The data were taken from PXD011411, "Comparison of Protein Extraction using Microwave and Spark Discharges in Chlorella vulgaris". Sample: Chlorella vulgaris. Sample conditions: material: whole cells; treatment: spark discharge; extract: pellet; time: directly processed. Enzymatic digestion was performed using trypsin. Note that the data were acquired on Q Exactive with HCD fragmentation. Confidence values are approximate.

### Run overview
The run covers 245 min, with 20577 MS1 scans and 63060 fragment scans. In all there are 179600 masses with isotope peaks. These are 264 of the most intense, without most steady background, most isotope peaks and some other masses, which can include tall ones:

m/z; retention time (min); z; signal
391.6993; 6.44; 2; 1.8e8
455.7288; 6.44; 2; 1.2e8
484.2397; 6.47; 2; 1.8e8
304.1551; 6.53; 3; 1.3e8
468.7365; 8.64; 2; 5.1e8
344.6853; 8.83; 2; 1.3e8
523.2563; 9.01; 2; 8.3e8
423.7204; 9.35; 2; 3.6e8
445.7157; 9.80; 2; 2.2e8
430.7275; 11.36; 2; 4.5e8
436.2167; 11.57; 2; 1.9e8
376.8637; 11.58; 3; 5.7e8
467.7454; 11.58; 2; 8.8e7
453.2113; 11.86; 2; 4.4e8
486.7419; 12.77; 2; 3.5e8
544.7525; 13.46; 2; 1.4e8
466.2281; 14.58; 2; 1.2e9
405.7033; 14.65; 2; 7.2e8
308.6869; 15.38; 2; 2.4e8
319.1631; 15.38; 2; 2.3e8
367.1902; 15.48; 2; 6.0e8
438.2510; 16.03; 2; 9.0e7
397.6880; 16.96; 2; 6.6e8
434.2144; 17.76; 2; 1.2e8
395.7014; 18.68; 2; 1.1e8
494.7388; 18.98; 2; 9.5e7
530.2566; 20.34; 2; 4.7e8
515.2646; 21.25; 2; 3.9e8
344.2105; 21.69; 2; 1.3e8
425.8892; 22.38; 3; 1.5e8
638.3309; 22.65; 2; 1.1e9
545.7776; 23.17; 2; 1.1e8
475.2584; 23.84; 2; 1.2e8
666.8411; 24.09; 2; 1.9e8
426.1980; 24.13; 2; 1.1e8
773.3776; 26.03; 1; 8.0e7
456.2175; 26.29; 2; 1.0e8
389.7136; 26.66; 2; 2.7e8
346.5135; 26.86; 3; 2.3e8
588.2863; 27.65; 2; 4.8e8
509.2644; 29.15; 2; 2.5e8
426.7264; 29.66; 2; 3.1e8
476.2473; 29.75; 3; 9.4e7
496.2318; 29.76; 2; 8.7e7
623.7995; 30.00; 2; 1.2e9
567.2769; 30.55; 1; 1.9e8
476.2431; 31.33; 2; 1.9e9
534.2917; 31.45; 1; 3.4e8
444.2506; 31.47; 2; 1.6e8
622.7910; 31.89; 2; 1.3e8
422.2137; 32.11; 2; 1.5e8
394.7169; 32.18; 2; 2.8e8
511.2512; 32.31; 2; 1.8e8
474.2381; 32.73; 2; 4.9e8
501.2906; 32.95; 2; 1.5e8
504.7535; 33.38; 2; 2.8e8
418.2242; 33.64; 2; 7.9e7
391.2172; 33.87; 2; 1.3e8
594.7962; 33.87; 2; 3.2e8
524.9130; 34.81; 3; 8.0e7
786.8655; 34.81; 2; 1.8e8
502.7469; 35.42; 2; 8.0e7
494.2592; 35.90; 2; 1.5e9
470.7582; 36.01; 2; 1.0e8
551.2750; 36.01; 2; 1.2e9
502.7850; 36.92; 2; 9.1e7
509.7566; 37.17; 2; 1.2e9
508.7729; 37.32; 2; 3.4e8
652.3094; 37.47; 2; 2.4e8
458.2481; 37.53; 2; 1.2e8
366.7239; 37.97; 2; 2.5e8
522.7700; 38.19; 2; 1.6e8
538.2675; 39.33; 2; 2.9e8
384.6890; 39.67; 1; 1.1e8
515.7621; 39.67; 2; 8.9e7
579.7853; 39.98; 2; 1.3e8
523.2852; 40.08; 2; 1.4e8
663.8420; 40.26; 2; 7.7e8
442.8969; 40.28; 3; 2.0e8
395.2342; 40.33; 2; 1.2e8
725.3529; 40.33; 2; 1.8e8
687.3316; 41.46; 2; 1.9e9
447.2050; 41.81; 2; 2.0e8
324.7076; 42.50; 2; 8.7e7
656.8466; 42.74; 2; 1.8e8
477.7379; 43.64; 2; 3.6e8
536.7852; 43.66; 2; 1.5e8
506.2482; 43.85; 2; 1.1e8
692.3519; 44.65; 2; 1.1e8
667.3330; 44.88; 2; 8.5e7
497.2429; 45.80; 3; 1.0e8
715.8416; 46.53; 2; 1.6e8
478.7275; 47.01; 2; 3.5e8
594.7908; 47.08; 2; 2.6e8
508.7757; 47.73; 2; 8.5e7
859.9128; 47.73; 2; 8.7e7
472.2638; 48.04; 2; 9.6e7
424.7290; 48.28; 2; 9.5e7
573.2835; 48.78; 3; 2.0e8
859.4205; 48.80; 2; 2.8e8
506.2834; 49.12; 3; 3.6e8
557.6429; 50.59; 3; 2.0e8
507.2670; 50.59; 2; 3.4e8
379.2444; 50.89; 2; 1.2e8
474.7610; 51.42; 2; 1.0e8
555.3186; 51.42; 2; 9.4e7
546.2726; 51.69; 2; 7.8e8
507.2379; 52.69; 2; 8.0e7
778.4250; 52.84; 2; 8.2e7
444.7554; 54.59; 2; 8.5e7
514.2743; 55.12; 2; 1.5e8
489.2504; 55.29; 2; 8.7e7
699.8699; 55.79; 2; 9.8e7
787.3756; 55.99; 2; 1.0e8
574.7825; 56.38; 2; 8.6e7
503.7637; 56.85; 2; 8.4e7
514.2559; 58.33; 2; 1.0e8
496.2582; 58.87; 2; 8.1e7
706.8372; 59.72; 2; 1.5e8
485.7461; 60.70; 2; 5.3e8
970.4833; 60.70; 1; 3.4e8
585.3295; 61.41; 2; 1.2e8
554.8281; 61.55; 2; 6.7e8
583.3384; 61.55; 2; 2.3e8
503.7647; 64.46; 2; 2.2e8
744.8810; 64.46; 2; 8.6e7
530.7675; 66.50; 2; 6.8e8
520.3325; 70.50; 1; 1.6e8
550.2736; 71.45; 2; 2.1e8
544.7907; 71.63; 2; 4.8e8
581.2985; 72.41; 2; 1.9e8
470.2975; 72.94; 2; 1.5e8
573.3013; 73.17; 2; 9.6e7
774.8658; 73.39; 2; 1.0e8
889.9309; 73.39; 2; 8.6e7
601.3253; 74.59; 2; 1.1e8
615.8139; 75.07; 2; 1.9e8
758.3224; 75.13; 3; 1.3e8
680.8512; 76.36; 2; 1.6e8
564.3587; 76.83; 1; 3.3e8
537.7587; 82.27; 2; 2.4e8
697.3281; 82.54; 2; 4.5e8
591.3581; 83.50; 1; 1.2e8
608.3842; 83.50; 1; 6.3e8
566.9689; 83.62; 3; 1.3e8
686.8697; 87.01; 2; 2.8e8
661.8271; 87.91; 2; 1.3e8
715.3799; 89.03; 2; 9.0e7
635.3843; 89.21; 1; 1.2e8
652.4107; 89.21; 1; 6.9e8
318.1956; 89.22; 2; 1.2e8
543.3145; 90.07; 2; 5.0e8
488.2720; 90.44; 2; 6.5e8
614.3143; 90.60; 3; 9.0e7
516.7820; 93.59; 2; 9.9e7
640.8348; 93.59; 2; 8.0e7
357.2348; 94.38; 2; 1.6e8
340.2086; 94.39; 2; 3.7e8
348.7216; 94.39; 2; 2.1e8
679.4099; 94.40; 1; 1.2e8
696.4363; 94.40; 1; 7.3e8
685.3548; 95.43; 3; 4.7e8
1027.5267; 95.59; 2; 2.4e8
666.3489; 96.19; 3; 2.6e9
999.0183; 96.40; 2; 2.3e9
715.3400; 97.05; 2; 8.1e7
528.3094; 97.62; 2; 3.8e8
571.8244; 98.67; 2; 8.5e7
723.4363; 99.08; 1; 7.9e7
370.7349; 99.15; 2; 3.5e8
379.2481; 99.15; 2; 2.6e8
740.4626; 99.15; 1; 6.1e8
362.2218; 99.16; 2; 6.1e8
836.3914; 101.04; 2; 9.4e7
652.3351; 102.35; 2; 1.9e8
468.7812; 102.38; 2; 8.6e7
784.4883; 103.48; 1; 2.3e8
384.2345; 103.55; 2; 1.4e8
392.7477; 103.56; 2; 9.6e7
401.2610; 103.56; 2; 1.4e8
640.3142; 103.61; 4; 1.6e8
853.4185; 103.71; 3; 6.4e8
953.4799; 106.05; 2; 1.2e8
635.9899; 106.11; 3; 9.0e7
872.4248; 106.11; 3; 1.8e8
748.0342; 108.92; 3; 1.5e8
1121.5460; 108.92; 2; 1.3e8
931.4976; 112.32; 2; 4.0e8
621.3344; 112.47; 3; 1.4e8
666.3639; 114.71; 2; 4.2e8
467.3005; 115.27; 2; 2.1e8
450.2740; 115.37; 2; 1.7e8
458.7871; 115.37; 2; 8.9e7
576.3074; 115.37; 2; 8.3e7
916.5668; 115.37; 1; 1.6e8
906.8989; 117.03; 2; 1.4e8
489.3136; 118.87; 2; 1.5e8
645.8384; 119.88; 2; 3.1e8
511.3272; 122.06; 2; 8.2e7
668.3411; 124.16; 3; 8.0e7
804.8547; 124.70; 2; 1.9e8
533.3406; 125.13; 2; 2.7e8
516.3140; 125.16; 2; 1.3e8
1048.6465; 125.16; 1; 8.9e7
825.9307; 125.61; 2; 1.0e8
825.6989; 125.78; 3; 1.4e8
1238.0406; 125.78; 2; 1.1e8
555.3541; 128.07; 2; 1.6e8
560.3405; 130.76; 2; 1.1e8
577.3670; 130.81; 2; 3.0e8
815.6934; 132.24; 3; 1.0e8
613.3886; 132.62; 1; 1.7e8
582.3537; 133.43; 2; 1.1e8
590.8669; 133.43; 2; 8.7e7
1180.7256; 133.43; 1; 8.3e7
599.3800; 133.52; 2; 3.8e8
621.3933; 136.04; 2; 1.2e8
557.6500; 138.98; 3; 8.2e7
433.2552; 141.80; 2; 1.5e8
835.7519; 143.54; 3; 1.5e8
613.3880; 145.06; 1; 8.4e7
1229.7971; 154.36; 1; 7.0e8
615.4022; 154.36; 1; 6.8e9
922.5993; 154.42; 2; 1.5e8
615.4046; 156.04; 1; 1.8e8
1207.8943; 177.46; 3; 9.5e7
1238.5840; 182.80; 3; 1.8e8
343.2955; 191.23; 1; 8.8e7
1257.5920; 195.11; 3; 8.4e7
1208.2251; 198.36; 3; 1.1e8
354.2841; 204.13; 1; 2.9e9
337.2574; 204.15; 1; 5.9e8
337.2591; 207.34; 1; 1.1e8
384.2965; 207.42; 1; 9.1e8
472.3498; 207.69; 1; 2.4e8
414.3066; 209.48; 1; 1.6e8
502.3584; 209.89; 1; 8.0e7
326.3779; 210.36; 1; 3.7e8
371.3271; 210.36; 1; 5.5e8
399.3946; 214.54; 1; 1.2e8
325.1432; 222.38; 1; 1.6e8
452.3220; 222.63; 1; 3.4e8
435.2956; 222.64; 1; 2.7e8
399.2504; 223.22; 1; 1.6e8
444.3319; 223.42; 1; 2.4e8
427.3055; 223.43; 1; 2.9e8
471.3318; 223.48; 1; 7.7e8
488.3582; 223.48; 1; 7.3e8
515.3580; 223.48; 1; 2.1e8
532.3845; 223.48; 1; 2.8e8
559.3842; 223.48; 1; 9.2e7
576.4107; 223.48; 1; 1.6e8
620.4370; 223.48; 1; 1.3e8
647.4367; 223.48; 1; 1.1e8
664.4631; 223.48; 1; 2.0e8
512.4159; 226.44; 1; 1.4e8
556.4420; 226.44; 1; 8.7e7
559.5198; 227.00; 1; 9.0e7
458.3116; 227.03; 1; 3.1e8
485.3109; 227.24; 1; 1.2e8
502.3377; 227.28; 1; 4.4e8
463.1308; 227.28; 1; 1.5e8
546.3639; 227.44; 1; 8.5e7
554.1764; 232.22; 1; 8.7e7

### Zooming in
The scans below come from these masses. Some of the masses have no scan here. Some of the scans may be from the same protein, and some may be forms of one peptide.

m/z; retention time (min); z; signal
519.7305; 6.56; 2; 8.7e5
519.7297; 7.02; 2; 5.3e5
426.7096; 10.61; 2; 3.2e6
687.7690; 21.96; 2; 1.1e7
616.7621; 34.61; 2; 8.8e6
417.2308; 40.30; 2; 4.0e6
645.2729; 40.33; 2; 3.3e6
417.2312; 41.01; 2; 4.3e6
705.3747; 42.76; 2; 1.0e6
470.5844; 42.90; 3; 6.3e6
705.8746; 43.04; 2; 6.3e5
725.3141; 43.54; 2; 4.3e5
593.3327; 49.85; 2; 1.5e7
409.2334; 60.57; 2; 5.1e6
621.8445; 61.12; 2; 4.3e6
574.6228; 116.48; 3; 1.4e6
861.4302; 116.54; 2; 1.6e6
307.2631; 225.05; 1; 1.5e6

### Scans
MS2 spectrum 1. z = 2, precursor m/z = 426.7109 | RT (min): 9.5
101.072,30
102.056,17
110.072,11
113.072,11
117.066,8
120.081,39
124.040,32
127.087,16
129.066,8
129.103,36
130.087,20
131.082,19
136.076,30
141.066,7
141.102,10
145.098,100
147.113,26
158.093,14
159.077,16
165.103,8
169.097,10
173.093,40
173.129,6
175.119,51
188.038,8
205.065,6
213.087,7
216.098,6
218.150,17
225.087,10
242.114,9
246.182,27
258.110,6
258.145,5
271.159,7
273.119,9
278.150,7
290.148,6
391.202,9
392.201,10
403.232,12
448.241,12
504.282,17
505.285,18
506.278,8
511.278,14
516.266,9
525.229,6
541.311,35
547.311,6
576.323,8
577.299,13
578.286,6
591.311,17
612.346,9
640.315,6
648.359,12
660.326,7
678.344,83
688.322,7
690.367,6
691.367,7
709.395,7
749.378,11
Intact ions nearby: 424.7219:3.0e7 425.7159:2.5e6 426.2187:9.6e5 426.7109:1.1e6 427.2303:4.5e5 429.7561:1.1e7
Best match: GM(ox)TVSDVK [90%]
Identified fragments: 129.103: y1-H2O, 130.087: y1-NH3, 141.066: b2-CH4SO, 147.113: y1, 205.065: b2, 242.114: b3-CH4SO, 246.182: y2, 448.241: y4, 547.311: y5, 648.359: y6

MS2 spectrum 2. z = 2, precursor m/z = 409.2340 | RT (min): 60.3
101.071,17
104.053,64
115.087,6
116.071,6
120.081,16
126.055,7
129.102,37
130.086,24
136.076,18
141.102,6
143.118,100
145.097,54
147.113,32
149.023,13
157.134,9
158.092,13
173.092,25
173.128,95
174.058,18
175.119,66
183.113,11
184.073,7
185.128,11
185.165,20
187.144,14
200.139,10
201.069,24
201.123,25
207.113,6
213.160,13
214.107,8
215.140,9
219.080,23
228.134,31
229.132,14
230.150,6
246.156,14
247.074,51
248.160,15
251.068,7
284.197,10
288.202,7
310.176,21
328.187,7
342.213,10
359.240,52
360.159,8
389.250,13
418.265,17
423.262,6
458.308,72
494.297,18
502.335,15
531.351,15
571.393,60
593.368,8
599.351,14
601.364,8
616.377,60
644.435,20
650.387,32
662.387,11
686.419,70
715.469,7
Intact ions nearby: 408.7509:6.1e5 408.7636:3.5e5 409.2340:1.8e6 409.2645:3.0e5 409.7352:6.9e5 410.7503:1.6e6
Best match: MDIVIAR [99%]
Identified fragments: 104.053: M immonium, 158.092: y1-NH3, 175.119: y1, 219.080: a2, 229.132: y2-NH3, 246.156: y2, 247.074: b2, 284.197: int. VIA, 328.187: int. DIV, 342.213: y3-NH3, 359.240: y3, 360.159: b3, 458.308: y4, 571.393: y5, 686.419: y6

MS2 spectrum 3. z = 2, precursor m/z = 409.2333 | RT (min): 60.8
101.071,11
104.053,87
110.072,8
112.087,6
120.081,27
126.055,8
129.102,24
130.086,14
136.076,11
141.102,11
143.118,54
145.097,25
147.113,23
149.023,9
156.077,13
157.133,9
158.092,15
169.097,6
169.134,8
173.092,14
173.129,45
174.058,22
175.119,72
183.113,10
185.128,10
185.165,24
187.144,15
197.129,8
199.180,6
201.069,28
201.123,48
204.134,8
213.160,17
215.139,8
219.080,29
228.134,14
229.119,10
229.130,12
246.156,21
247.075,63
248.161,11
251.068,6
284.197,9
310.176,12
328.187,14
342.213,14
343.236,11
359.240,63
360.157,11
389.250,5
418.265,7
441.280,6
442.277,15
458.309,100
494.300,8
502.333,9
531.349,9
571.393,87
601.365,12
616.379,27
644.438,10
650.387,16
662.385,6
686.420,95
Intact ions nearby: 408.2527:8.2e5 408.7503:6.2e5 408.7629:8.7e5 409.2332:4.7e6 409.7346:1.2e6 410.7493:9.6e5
The same precursor as scan 2. Shared peaks include that scan's b2, b3, y1, y2, y3, y4, y5 and y6.
Best match: MDIVIAR [99%]
Identified fragments: 104.053: M immonium, 112.087: R-NH3 immonium, 157.133: int. IA-CO, 158.092: y1-NH3, 175.119: y1, 185.128: int. IA, 185.165: int. IV-CO, 201.123: int. DI-CO, 213.160: int. IV, 219.080: a2, 229.119: int. DI, 229.130: y2-NH3, 246.156: y2, 247.075: b2, 284.197: int. VIA, 328.187: int. DIV, 342.213: y3-NH3, 359.240: y3, 360.157: b3, 441.280: y4-NH3, 458.309: y4, 571.393: y5, 686.420: y6

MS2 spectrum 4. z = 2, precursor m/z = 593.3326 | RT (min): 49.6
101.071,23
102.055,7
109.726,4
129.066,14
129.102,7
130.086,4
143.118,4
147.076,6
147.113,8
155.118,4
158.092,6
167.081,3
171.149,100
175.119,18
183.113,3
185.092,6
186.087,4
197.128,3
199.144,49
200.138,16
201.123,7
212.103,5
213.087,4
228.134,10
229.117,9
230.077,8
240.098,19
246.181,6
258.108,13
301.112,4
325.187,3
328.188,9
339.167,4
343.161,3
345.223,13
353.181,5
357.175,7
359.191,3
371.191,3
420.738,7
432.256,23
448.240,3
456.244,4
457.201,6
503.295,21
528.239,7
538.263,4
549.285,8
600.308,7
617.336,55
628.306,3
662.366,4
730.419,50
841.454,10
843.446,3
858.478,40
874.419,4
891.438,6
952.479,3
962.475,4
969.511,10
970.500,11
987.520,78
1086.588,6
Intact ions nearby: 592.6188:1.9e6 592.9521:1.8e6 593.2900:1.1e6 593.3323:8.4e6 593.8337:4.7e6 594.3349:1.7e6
Best match: VVEQLNASGIR [99%]
Identified fragments: 101.071: Q immonium, 102.055: E immonium, 158.092: y1-NH3, 171.149: a2, 175.119: y1, 186.087: int. NA, 199.144: b2, 200.138: int. LN-CO, 201.123: int. VE-CO, 228.134: int. LN, 229.117: int. VE, 240.098: int. EQ-H2O, 258.108: int. EQ, 328.188: b3, 339.167: int. VEQ-H2O, 345.223: y3, 353.181: int. EQL-H2O, 357.175: int. VEQ, 371.191: int. EQL, 420.738: y8-H2O++, 432.256: y4, 456.244: b4, 503.295: y5, 600.308: y6-NH3, 617.336: y6, 730.419: y7, 858.478: y8, 969.511: y9-H2O, 970.500: y9-NH3, 987.520: y9, 1086.588: y10

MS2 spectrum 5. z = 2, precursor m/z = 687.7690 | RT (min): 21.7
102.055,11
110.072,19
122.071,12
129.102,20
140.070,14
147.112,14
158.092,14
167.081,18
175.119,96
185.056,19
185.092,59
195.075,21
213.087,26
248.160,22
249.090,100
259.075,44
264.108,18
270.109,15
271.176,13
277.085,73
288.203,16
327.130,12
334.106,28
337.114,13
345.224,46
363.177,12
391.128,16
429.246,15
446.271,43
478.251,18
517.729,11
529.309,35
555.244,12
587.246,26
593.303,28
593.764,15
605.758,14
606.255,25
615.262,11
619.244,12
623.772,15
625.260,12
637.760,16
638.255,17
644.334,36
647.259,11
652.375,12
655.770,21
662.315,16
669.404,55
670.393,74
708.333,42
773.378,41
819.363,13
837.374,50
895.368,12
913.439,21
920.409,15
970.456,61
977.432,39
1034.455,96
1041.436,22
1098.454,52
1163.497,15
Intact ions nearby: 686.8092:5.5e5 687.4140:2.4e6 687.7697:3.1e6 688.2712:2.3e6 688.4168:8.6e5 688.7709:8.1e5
Best match: M(ox)EGGMEDM(diox)TGIR [45%]; M(ox)EGGM(diox)EDMTGIR [40%]
Identified fragments for the first candidate: 102.055: E immonium, 158.092: y1-NH3, 175.119: y1, 213.087: b2-CH4SO, 249.090: a2, 259.075: b2-H2O, 270.109: b3-CH4SO, 271.176: y2-NH3, 277.085: b2, 288.203: y2, 327.130: b4-CH4SO, 334.106: b3, 345.224: y3, 391.128: b4, 429.246: y4-NH3, 446.271: y4, 655.770: prec-CH4SO++, 1041.436: y9, 1098.454: y10

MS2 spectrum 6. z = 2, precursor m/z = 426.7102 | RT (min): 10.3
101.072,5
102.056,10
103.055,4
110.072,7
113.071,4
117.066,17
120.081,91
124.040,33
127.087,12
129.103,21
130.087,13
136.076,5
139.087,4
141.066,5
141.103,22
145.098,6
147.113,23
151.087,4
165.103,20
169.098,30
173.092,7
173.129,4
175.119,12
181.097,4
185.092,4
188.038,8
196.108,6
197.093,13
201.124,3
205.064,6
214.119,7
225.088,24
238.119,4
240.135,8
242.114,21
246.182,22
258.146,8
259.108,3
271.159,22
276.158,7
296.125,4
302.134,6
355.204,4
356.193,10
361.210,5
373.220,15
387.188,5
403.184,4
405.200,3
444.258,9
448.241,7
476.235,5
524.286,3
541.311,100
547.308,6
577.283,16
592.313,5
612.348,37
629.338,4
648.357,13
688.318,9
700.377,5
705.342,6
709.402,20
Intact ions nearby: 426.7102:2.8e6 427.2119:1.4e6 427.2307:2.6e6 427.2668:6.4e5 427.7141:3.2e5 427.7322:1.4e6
The same precursor as scan 1. Shared peaks include that scan's b2, y1, y2, y4, y5 and y6.
Best match: GM(ox)TVSDVK [90%]
Identified fragments: 129.103: y1-H2O, 130.087: y1-NH3, 141.066: b2-CH4SO, 147.113: y1, 205.064: b2, 242.114: b3-CH4SO, 246.182: y2, 361.210: y3, 448.241: y4, 547.308: y5, 648.357: y6

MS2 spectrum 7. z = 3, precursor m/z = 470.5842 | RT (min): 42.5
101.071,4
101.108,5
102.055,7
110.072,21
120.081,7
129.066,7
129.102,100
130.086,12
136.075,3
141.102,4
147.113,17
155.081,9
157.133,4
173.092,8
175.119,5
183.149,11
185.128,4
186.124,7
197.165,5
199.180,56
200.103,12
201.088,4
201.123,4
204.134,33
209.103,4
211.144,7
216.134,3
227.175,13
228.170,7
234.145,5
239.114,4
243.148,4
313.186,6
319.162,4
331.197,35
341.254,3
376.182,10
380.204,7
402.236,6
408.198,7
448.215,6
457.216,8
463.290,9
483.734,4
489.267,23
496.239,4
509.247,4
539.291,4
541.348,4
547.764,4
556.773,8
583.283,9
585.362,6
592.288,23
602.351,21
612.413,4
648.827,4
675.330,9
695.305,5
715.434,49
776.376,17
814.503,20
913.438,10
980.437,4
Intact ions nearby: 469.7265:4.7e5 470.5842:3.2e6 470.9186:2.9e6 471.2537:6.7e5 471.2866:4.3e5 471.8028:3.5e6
Best match: IIAGAAHTGEIGDGK [99%]
Identified fragments: 101.108: K immonium, 102.055: E immonium, 110.072: H immonium, 129.102: y1-H2O, 130.086: y1-NH3, 147.113: y1, 186.124: y2-H2O, 199.180: a2, 200.103: int. AGA, 204.134: y2, 227.175: b2, 313.186: int. IAGA, 319.162: y3, 376.182: y4, 448.215: y9-H2O++, 483.734: y10-H2O++, 489.267: y5, 547.764: y12-H2O++, 556.773: y12++, 583.283: y13-H2O++, 592.288: y13++, 648.827: y14++, 675.330: y7, 776.376: y8, 913.438: y9

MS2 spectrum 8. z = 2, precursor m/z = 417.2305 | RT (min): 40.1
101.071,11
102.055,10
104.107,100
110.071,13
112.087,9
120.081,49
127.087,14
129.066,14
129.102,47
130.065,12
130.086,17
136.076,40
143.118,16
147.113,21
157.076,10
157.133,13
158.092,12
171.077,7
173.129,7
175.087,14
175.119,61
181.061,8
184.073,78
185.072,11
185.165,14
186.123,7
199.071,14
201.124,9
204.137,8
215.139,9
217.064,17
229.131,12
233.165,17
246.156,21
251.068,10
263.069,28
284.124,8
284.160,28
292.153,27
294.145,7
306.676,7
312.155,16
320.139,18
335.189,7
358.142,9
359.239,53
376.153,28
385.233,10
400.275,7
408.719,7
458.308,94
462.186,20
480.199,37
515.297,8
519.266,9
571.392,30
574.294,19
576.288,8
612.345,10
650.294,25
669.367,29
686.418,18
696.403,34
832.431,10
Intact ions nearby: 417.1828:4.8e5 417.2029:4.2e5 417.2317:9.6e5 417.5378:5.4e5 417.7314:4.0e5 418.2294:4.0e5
Against scan 2, the neutral mass is about 15.99 Da heavier. Recurring here: that scan's y1, y2, y3, y4, y5 and y6. Moved by the same mass: scan 2's b2 to 263.069, b3 to 376.153.
Best match: M(ox)DIVIAR [99%]
Identified fragments: 112.087: R-NH3 immonium, 158.092: y1-NH3, 175.119: y1, 199.071: b2-CH4SO, 229.131: y2-NH3, 246.156: y2, 263.069: b2, 312.155: b3-CH4SO, 358.142: b3-H2O, 359.239: y3, 376.153: b3, 385.233: prec-CH4SO++, 408.719: prec-NH3++, 458.308: y4, 571.392: y5, 686.418: y6

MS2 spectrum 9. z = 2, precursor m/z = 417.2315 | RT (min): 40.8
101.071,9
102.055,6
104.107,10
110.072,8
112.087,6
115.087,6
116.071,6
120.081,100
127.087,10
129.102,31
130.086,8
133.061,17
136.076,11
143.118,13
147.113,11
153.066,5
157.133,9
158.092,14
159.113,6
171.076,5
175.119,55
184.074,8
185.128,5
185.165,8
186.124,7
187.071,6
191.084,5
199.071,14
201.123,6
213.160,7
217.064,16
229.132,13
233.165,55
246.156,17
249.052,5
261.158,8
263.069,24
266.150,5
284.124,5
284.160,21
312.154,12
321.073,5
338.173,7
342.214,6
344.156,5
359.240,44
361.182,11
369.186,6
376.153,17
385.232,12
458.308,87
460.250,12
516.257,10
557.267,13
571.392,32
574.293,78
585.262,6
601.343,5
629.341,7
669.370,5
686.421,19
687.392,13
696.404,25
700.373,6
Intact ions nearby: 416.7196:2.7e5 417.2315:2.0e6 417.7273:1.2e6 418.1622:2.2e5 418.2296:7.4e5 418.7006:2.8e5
Same precursor as scan 8. Recurring here: that scan's b2, b3, y1, y2, y3, y4, y5 and y6.
Best match: M(ox)DIVIAR [99%]
Identified fragments: 112.087: R-NH3 immonium, 158.092: y1-NH3, 175.119: y1, 199.071: b2-CH4SO, 229.132: y2-NH3, 246.156: y2, 263.069: b2, 312.154: b3-CH4SO, 342.214: y3-NH3, 359.240: y3, 376.153: b3, 385.232: prec-CH4SO++, 458.308: y4, 571.392: y5, 686.421: y6

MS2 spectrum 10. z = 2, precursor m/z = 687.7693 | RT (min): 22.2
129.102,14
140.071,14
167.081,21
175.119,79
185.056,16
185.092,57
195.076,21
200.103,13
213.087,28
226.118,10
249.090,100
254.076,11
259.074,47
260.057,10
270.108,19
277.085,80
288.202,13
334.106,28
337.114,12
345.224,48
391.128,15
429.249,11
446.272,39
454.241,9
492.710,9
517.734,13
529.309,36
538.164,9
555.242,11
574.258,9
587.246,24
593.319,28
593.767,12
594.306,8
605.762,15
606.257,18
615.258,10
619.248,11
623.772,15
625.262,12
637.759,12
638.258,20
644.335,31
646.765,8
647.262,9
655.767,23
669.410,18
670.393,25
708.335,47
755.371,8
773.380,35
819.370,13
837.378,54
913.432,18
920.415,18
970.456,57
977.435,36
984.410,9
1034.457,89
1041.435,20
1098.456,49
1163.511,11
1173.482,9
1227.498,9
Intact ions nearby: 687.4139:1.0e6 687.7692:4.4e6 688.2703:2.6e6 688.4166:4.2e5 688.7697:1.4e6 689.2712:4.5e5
Best match: M(ox)EGGM(diox)EDMTGIR [50%]; M(ox)EGGMEDM(diox)TGIR [40%]
Identified fragments for the first candidate: 175.119: y1, 213.087: b2-CH4SO, 249.090: a2, 259.074: b2-H2O, 270.108: b3-CH4SO, 277.085: b2, 288.202: y2, 334.106: b3, 345.224: y3, 391.128: b4, 429.249: y4-NH3, 446.272: y4, 492.710: y8++, 655.767: prec-CH4SO++, 984.410: y8, 1041.435: y9, 1098.456: y10, 1227.498: y11

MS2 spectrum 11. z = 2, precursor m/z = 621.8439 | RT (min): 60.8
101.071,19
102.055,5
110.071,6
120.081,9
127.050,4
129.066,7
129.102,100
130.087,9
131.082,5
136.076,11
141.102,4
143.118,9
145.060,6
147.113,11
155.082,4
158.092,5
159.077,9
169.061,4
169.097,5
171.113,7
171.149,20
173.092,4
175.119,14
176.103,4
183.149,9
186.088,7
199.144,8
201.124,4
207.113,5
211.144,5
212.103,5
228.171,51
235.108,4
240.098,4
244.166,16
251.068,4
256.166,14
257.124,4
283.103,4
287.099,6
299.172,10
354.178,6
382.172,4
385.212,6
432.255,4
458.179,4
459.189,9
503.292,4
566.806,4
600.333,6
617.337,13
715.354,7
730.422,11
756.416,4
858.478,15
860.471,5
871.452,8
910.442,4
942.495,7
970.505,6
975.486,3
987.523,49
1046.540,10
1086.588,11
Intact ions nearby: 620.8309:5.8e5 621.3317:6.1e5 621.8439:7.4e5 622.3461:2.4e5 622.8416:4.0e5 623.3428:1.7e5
Relative to scan 4, this peptide measures about 57.02 Da heavier. Shared peaks include that scan's y1, y4, y5, y6, y7, y8, y9 and y10. Moved by the same mass: scan 4's b2 to 256.166, b3 to 385.212.
Best match: (cam)-VVEQLNASGIR [75%]
Identified fragments: 101.071: Q immonium, 102.055: E immonium, 127.050: int. SG-H2O, 129.102: a1, 131.082: int. AS-CO, 143.118: int. GI-CO, 145.060: int. SG, 158.092: y1-NH3, 159.077: int. AS, 171.113: int. GI, 175.119: y1, 186.088: int. NA, 228.171: a2, 256.166: b2, 299.172: int. LNA, 385.212: b3, 432.255: y4, 503.292: y5, 617.337: y6, 730.422: y7, 858.478: y8, 970.505: y9-NH3, 987.523: y9, 1086.588: y10

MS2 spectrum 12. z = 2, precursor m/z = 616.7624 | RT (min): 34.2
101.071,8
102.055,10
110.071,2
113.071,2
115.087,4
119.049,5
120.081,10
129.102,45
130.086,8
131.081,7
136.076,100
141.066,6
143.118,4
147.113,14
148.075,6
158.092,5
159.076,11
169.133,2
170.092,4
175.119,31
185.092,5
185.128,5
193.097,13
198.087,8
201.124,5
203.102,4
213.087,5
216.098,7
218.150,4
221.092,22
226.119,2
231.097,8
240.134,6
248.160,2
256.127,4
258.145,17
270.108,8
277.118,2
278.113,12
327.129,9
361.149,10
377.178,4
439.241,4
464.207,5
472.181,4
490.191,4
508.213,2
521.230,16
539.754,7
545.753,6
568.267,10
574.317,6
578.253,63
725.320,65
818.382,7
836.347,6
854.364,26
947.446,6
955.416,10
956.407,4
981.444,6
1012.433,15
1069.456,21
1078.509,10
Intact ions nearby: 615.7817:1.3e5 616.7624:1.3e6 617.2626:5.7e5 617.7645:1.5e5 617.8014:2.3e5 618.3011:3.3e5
Best match: YGGTEFGGSSDR [99%]
Identified fragments: 102.055: E immonium, 120.081: F immonium, 131.081: int. GT-CO, 136.076: Y immonium, 141.066: int. GT-H2O, 158.092: y1-NH3, 159.076: int. GT, 175.119: y1, 193.097: a2, 198.087: int. GGT-H2O, 203.102: int. TE-CO, 213.087: int. TE-H2O, 216.098: int. GGT, 221.092: b2, 231.097: int. TE, 277.118: int. EF, 278.113: b3, 361.149: b4-H2O, 377.178: y3, 464.207: y4, 490.191: b5-H2O, 521.230: y5, 578.253: y6, 725.320: y7, 836.347: y8-H2O, 854.364: y8, 955.416: y9, 1012.433: y10, 1069.456: y11

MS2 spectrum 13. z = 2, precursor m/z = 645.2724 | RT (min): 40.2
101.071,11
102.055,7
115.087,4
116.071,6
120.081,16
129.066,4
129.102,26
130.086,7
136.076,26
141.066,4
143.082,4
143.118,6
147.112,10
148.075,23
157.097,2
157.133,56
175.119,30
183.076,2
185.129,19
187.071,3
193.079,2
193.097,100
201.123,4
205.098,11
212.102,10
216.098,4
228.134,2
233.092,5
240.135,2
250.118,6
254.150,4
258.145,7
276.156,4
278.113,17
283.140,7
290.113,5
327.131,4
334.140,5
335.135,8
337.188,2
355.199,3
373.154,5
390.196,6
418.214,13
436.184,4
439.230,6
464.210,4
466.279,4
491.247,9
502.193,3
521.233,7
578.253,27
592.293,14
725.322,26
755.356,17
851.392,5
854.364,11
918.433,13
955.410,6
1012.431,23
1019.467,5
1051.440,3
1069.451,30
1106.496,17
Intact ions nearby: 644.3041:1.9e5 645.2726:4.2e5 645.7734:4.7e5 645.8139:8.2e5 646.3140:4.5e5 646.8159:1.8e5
Relative to scan 12, the neutral mass is about 57.02 Da heavier. Recurring here: that scan's y4, y5, y6, y7, y8, y9, y10 and y11. Shifted by that mass: scan 12's b2 to 278.113, b3 to 335.135.
Best match: (cam)-YGGTEFGGSSDR [85%]
Identified fragments: 102.055: E immonium, 120.081: F immonium, 136.076: Y immonium, 175.119: y1, 193.097: a1, 205.098: int. FG, 216.098: int. GGT, 250.118: a2, 278.113: b2, 334.140: int. EFG, 335.135: b3, 436.184: b4, 464.210: y4, 521.233: y5, 578.253: y6, 725.322: y7, 854.364: y8, 955.410: y9, 1012.431: y10, 1051.440: y11-H2O, 1069.451: y11

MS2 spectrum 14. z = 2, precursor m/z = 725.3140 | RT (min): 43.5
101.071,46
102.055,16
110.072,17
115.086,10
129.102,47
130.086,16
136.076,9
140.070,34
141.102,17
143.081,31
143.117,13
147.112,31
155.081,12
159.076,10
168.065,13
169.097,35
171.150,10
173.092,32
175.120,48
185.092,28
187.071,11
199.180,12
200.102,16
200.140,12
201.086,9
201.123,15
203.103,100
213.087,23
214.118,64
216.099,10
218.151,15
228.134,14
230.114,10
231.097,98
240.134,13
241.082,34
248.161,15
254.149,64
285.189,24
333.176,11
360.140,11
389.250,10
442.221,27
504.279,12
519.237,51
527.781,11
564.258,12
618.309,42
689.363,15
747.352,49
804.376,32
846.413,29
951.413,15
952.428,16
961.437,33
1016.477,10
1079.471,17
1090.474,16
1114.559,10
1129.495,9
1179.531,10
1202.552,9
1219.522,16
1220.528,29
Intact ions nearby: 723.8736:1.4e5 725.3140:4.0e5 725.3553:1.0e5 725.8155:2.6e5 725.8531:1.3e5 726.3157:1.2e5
Best match: TEEEDVEVADDAK [99%]
Identified fragments: 102.055: E immonium, 129.102: y1-H2O, 130.086: y1-NH3, 147.112: y1, 200.140: y2-H2O, 201.123: y2-NH3, 203.103: a2, 213.087: b2-H2O, 218.151: y2, 231.097: b2, 333.176: y3, 360.140: b3, 519.237: y5, 618.309: y6, 747.352: y7, 846.413: y8, 961.437: y9, 1090.474: y10, 1219.522: y11

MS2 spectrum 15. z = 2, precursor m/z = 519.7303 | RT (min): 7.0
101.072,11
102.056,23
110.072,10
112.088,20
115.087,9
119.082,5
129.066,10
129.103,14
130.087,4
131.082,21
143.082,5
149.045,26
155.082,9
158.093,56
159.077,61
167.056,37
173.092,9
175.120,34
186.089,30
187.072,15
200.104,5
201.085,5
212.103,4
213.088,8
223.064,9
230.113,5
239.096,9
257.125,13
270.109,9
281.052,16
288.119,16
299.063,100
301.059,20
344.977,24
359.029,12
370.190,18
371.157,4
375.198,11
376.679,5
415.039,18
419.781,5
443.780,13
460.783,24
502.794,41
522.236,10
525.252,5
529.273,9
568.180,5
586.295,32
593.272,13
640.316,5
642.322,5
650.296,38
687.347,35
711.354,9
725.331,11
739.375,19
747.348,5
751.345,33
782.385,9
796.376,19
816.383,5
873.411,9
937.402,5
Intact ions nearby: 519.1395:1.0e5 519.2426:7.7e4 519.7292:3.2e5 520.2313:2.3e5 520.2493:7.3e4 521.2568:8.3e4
Best match: TGETGAM(ox)AER [99%]
Identified fragments: 102.056: E immonium, 112.088: R-NH3 immonium, 131.082: a2, 158.093: y1-NH3, 159.077: b2, 175.120: y1, 212.103: int. TGA-H2O, 230.113: int. TGA, 270.109: b3-H2O, 288.119: b3, 371.157: b4-H2O, 375.198: y3, 522.236: y4, 529.273: y5-CH4SO, 586.295: y6-CH4SO, 593.272: y5, 650.296: y6, 687.347: y7-CH4SO, 751.345: y7, 816.383: y8-CH4SO, 873.411: y9-CH4SO, 937.402: y9

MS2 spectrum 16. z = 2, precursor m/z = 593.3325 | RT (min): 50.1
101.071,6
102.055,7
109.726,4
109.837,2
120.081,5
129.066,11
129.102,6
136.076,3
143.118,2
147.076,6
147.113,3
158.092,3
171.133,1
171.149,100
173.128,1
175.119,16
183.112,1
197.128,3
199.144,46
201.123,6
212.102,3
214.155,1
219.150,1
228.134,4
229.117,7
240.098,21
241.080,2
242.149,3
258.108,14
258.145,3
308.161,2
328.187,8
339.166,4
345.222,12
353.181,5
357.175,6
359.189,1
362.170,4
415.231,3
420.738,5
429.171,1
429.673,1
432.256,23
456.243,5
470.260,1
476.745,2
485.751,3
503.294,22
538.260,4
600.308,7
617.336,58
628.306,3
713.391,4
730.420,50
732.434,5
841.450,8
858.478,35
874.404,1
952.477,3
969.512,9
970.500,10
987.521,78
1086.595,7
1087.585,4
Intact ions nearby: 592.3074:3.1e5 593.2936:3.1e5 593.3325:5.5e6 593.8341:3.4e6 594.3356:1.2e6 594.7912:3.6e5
Same precursor as scan 4. Recurring here: scan 4's y3, y4, y5, y6, y7, y8, y9 and y10.
Best match: VVEQLNASGIR [99%]
Identified fragments: 101.071: Q immonium, 102.055: E immonium, 158.092: y1-NH3, 171.149: a2, 175.119: y1, 199.144: b2, 201.123: int. VE-CO, 214.155: int. QL-CO, 228.134: int. LN, 229.117: int. VE, 240.098: int. EQ-H2O, 242.149: int. QL, 258.108: int. EQ, 258.145: int. SGI, 328.187: b3, 339.166: int. VEQ-H2O, 345.222: y3, 357.175: int. VEQ, 415.231: y4-NH3, 420.738: y8-H2O++, 432.256: y4, 456.243: b4, 470.260: int. VEQL, 485.751: y9-NH3++, 503.294: y5, 600.308: y6-NH3, 617.336: y6, 713.391: y7-NH3, 730.420: y7, 858.478: y8, 969.512: y9-H2O, 970.500: y9-NH3, 987.521: y9, 1086.595: y10

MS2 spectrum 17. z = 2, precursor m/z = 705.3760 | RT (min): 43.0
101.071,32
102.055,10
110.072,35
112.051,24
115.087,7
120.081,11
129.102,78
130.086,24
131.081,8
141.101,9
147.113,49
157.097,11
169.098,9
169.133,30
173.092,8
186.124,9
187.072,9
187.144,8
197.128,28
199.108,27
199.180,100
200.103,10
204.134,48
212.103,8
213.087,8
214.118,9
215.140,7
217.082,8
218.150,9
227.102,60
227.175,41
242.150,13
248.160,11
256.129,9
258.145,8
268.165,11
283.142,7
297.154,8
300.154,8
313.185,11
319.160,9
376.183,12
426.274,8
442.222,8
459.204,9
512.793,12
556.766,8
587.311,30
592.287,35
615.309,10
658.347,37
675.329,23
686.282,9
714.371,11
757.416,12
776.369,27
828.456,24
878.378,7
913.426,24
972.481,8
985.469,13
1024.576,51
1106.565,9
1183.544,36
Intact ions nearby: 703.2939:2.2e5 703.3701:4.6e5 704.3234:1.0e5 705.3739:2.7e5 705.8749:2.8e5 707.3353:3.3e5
The same neutral mass as scan 7, in a different charge state and at about the same time. Shared peaks include that scan's y2, y3, y4, y7, y8, y9, y12++ and y13++.
Best match: IIAGAAHTGEIGDGK [99%]
Identified fragments: 102.055: E immonium, 110.072: H immonium, 129.102: y1-H2O, 130.086: y1-NH3, 147.113: y1, 186.124: y2-H2O, 199.180: a2, 200.103: int. AGA, 204.134: y2, 227.175: b2, 242.150: int. IAG, 300.154: int. GEI, 313.185: int. IAGA, 319.160: y3, 376.183: y4, 426.274: b5, 556.766: y12++, 592.287: y13++, 675.329: y7, 776.369: y8, 913.426: y9

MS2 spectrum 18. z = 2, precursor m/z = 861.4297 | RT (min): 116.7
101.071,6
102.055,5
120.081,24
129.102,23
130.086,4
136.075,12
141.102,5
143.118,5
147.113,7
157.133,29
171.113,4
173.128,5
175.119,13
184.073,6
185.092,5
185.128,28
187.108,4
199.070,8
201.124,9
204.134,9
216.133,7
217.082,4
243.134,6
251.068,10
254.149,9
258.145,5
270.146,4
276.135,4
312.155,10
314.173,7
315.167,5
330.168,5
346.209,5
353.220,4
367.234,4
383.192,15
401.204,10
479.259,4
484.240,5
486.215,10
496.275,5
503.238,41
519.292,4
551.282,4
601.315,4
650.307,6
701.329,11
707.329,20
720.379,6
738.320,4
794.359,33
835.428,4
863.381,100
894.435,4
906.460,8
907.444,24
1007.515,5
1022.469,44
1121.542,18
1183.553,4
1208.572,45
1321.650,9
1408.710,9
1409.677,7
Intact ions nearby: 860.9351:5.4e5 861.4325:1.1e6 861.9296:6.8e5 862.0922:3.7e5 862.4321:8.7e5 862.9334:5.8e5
Best match: ALESLSVDLSGFPAC(cam)R [99%]
Identified fragments: 102.055: E immonium, 120.081: F immonium, 157.133: a2, 173.128: int. SL-CO, 175.119: y1, 185.128: b2, 187.108: int. SV, 199.070: int. ES-H2O, 201.124: int. SL, 217.082: int. ES, 243.134: int. LE, 258.145: int. LSG, 312.155: int. LES-H2O, 314.173: b3, 330.168: int. LES, 383.192: b4-H2O, 401.204: b4, 486.215: y4-NH3, 496.275: b5-H2O, 503.238: y4, 601.315: b6, 650.307: y5, 707.329: y6, 794.359: y7, 907.444: y8, 1022.469: y9, 1121.542: y10, 1208.572: y11, 1321.650: y12

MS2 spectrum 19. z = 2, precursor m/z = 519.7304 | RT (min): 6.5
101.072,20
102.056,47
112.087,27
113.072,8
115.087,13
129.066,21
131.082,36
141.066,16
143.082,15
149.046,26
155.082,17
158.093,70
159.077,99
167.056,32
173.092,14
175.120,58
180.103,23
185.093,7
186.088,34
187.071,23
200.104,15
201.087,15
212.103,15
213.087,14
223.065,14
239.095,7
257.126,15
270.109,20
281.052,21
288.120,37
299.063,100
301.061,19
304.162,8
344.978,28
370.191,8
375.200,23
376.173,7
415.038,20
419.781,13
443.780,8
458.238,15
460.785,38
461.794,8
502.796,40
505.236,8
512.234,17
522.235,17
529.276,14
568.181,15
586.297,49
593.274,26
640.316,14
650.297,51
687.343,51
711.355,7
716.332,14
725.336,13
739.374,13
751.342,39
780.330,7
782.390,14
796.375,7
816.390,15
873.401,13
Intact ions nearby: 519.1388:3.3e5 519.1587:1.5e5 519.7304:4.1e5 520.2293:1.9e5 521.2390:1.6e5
Same precursor as scan 15. Shared peaks include scan 15's b2, b3, y1, y3, y4, y5, y6 and y7.
Best match: TGETGAM(ox)AER [99%]
Identified fragments: 102.056: E immonium, 112.087: R-NH3 immonium, 131.082: a2, 141.066: b2-H2O, 158.093: y1-NH3, 159.077: b2, 175.120: y1, 270.109: b3-H2O, 288.120: b3, 304.162: y2, 375.200: y3, 376.173: y7++, 458.238: y4-CH4SO, 522.235: y4, 529.276: y5-CH4SO, 586.297: y6-CH4SO, 593.274: y5, 650.297: y6, 687.343: y7-CH4SO, 751.342: y7, 816.390: y8-CH4SO

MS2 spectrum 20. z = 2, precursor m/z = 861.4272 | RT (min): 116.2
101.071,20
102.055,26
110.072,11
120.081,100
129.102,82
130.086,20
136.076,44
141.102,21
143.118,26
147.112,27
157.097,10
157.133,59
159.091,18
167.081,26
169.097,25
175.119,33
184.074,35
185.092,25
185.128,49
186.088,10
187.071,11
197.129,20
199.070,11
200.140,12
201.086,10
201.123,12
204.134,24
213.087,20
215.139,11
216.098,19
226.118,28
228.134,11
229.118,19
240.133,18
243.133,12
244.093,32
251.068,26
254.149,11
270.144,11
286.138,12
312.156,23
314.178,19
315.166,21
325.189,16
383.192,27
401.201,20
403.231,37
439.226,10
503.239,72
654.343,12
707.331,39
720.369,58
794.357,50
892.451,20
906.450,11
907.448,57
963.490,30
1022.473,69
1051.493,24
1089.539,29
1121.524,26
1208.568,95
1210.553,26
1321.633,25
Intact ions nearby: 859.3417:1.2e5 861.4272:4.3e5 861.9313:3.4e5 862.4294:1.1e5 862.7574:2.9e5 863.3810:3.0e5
Same precursor as scan 18. The peaks in common include scan 18's y4, y6, y7, y8, y9, y10, y11 and y12.
Best match: ALESLSVDLSGFPAC(cam)R [99%]
Identified fragments: 102.055: E immonium, 120.081: F immonium, 157.133: a2, 175.119: y1, 185.128: b2, 383.192: b4-H2O, 401.201: b4, 503.239: y4, 707.331: y6, 794.357: y7, 907.448: y8, 1022.473: y9, 1121.524: y10, 1208.568: y11, 1321.633: y12

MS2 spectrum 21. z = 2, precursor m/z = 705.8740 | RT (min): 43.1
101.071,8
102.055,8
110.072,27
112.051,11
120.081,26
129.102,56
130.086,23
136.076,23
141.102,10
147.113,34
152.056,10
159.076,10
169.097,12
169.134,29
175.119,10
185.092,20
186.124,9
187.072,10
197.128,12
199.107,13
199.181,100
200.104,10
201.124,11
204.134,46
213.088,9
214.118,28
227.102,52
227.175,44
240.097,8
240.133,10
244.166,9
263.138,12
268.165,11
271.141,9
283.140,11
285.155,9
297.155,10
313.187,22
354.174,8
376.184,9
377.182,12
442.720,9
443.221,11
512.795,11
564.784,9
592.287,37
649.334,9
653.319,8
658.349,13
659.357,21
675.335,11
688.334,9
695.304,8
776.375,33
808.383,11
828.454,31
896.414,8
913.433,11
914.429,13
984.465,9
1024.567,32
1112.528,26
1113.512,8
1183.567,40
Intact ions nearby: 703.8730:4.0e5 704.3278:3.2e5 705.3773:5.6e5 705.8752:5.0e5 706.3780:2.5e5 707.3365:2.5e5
Best match: IIAGAAHTGEIGDGK via the M+1 peak [99%]
Identified fragments: 102.055: E immonium, 110.072: H immonium, 129.102: y1-H2O, 130.086: y1-NH3, 147.113: y1, 186.124: y2-H2O, 199.181: a2, 200.104: int. AGA, 204.134: y2, 227.175: b2, 271.141: int. AGAA, 313.187: int. IAGA, 376.184: y4, 592.287: y13++, 675.335: y7, 776.375: y8, 896.414: y9-NH3, 913.433: y9, 914.429: y9 isotope, 984.465: y10, 1112.528: y12, 1183.567: y13

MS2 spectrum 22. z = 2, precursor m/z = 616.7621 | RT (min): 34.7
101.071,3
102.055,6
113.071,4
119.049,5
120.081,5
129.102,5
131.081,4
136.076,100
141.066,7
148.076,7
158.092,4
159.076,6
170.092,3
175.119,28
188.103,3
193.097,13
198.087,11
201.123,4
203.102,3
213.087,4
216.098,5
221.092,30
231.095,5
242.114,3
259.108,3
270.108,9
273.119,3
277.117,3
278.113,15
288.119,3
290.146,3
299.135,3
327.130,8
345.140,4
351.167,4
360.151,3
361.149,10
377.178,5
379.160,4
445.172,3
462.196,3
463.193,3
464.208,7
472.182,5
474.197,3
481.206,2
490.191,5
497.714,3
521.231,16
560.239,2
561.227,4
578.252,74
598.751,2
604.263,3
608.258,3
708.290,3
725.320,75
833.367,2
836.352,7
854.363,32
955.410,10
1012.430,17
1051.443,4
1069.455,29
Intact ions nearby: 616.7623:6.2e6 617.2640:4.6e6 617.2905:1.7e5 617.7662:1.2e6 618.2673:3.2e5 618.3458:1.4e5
Same precursor as scan 12. The peaks in common include scan 12's y4, y5, y6, y7, y8, y9, y10 and y11.
Best match: YGGTEFGGSSDR [99%]
Identified fragments: 102.055: E immonium, 120.081: F immonium, 131.081: int. GT-CO, 136.076: Y immonium, 141.066: int. GT-H2O, 158.092: y1-NH3, 159.076: int. GT, 175.119: y1, 193.097: a2, 198.087: int. GGT-H2O, 216.098: int. GGT, 221.092: b2, 259.108: int. EF-H2O, 270.108: int. GTE-H2O, 273.119: y2-NH3, 277.117: int. EF, 278.113: b3, 288.119: int. GTE, 290.146: y2, 345.140: int. GGTE, 351.167: a4, 360.151: y3-NH3, 361.149: b4-H2O, 377.178: y3, 379.160: b4, 464.208: y4, 490.191: b5-H2O, 497.714: y10-H2O++, 521.231: y5, 560.239: y6-H2O, 561.227: y6-NH3, 578.252: y6, 708.290: y7-NH3, 725.320: y7, 836.352: y8-H2O, 854.363: y8, 955.410: y9, 1012.430: y10, 1051.443: y11-H2O, 1069.455: y11

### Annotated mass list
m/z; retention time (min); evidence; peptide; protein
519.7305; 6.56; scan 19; TGETGAM(ox)AER; Nitrogen regulatory protein P-II (A0A9D4YZB1)
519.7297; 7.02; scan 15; TGETGAM(ox)AER; Nitrogen regulatory protein P-II (A0A9D4YZB1)
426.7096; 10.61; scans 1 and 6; GM(ox)TVSDVK; Nitrogen regulatory protein P-II (A0A9D4YZB1)
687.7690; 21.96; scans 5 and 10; M(ox)EGGM(diox)EDMTGIR (site uncertain); Nitrogen regulatory protein P-II (A0A9D4YZB1)
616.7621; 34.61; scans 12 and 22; YGGTEFGGSSDR; Nitrogen regulatory protein P-II (A0A9D4YZB1)
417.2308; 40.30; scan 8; M(ox)DIVIAR; Nitrogen regulatory protein P-II (A0A9D4YZB1)
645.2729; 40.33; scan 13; (cam)-YGGTEFGGSSDR; Nitrogen regulatory protein P-II (A0A9D4YZB1)
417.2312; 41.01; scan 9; M(ox)DIVIAR; Nitrogen regulatory protein P-II (A0A9D4YZB1)
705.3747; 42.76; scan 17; IIAGAAHTGEIGDGK; Nitrogen regulatory protein P-II (A0A9D4YZB1)
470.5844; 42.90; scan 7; IIAGAAHTGEIGDGK; Nitrogen regulatory protein P-II (A0A9D4YZB1)
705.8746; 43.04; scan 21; IIAGAAHTGEIGDGK via the M+1 peak; Nitrogen regulatory protein P-II (A0A9D4YZB1)
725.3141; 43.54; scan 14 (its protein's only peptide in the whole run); TEEEDVEVADDAK; RuvB-like helicase (A0A9D4TPP8) (rests on one peptide)
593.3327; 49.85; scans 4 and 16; VVEQLNASGIR; Nitrogen regulatory protein P-II (A0A9D4YZB1)
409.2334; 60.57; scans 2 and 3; MDIVIAR; Nitrogen regulatory protein P-II (A0A9D4YZB1)
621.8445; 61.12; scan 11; (cam)-VVEQLNASGIR (uncertain); Nitrogen regulatory protein P-II (A0A9D4YZB1), if the peptide is right
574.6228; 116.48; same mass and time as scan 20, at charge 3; ALESLSVDLSGFPAC(cam)R; Nitrogen regulatory protein P-II (A0A9D4YZB1)
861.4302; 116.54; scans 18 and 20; ALESLSVDLSGFPAC(cam)R; Nitrogen regulatory protein P-II (A0A9D4YZB1)
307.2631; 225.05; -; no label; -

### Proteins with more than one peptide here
- Scans 1, 2, 3, 4, 5, 6, 7, 8, 9, 10, 12, 13, 15, 16, 17, 18, 19, 20, 21 and 22: 8 peptides of Nitrogen regulatory protein P-II (D9Q98_002472, A0A9D4YZB1). These scans cover residues 61-76, 92-110, 122-133, 141-147, 156-170 and 184-205 of its 207 residues. Scan 11 may belong here too.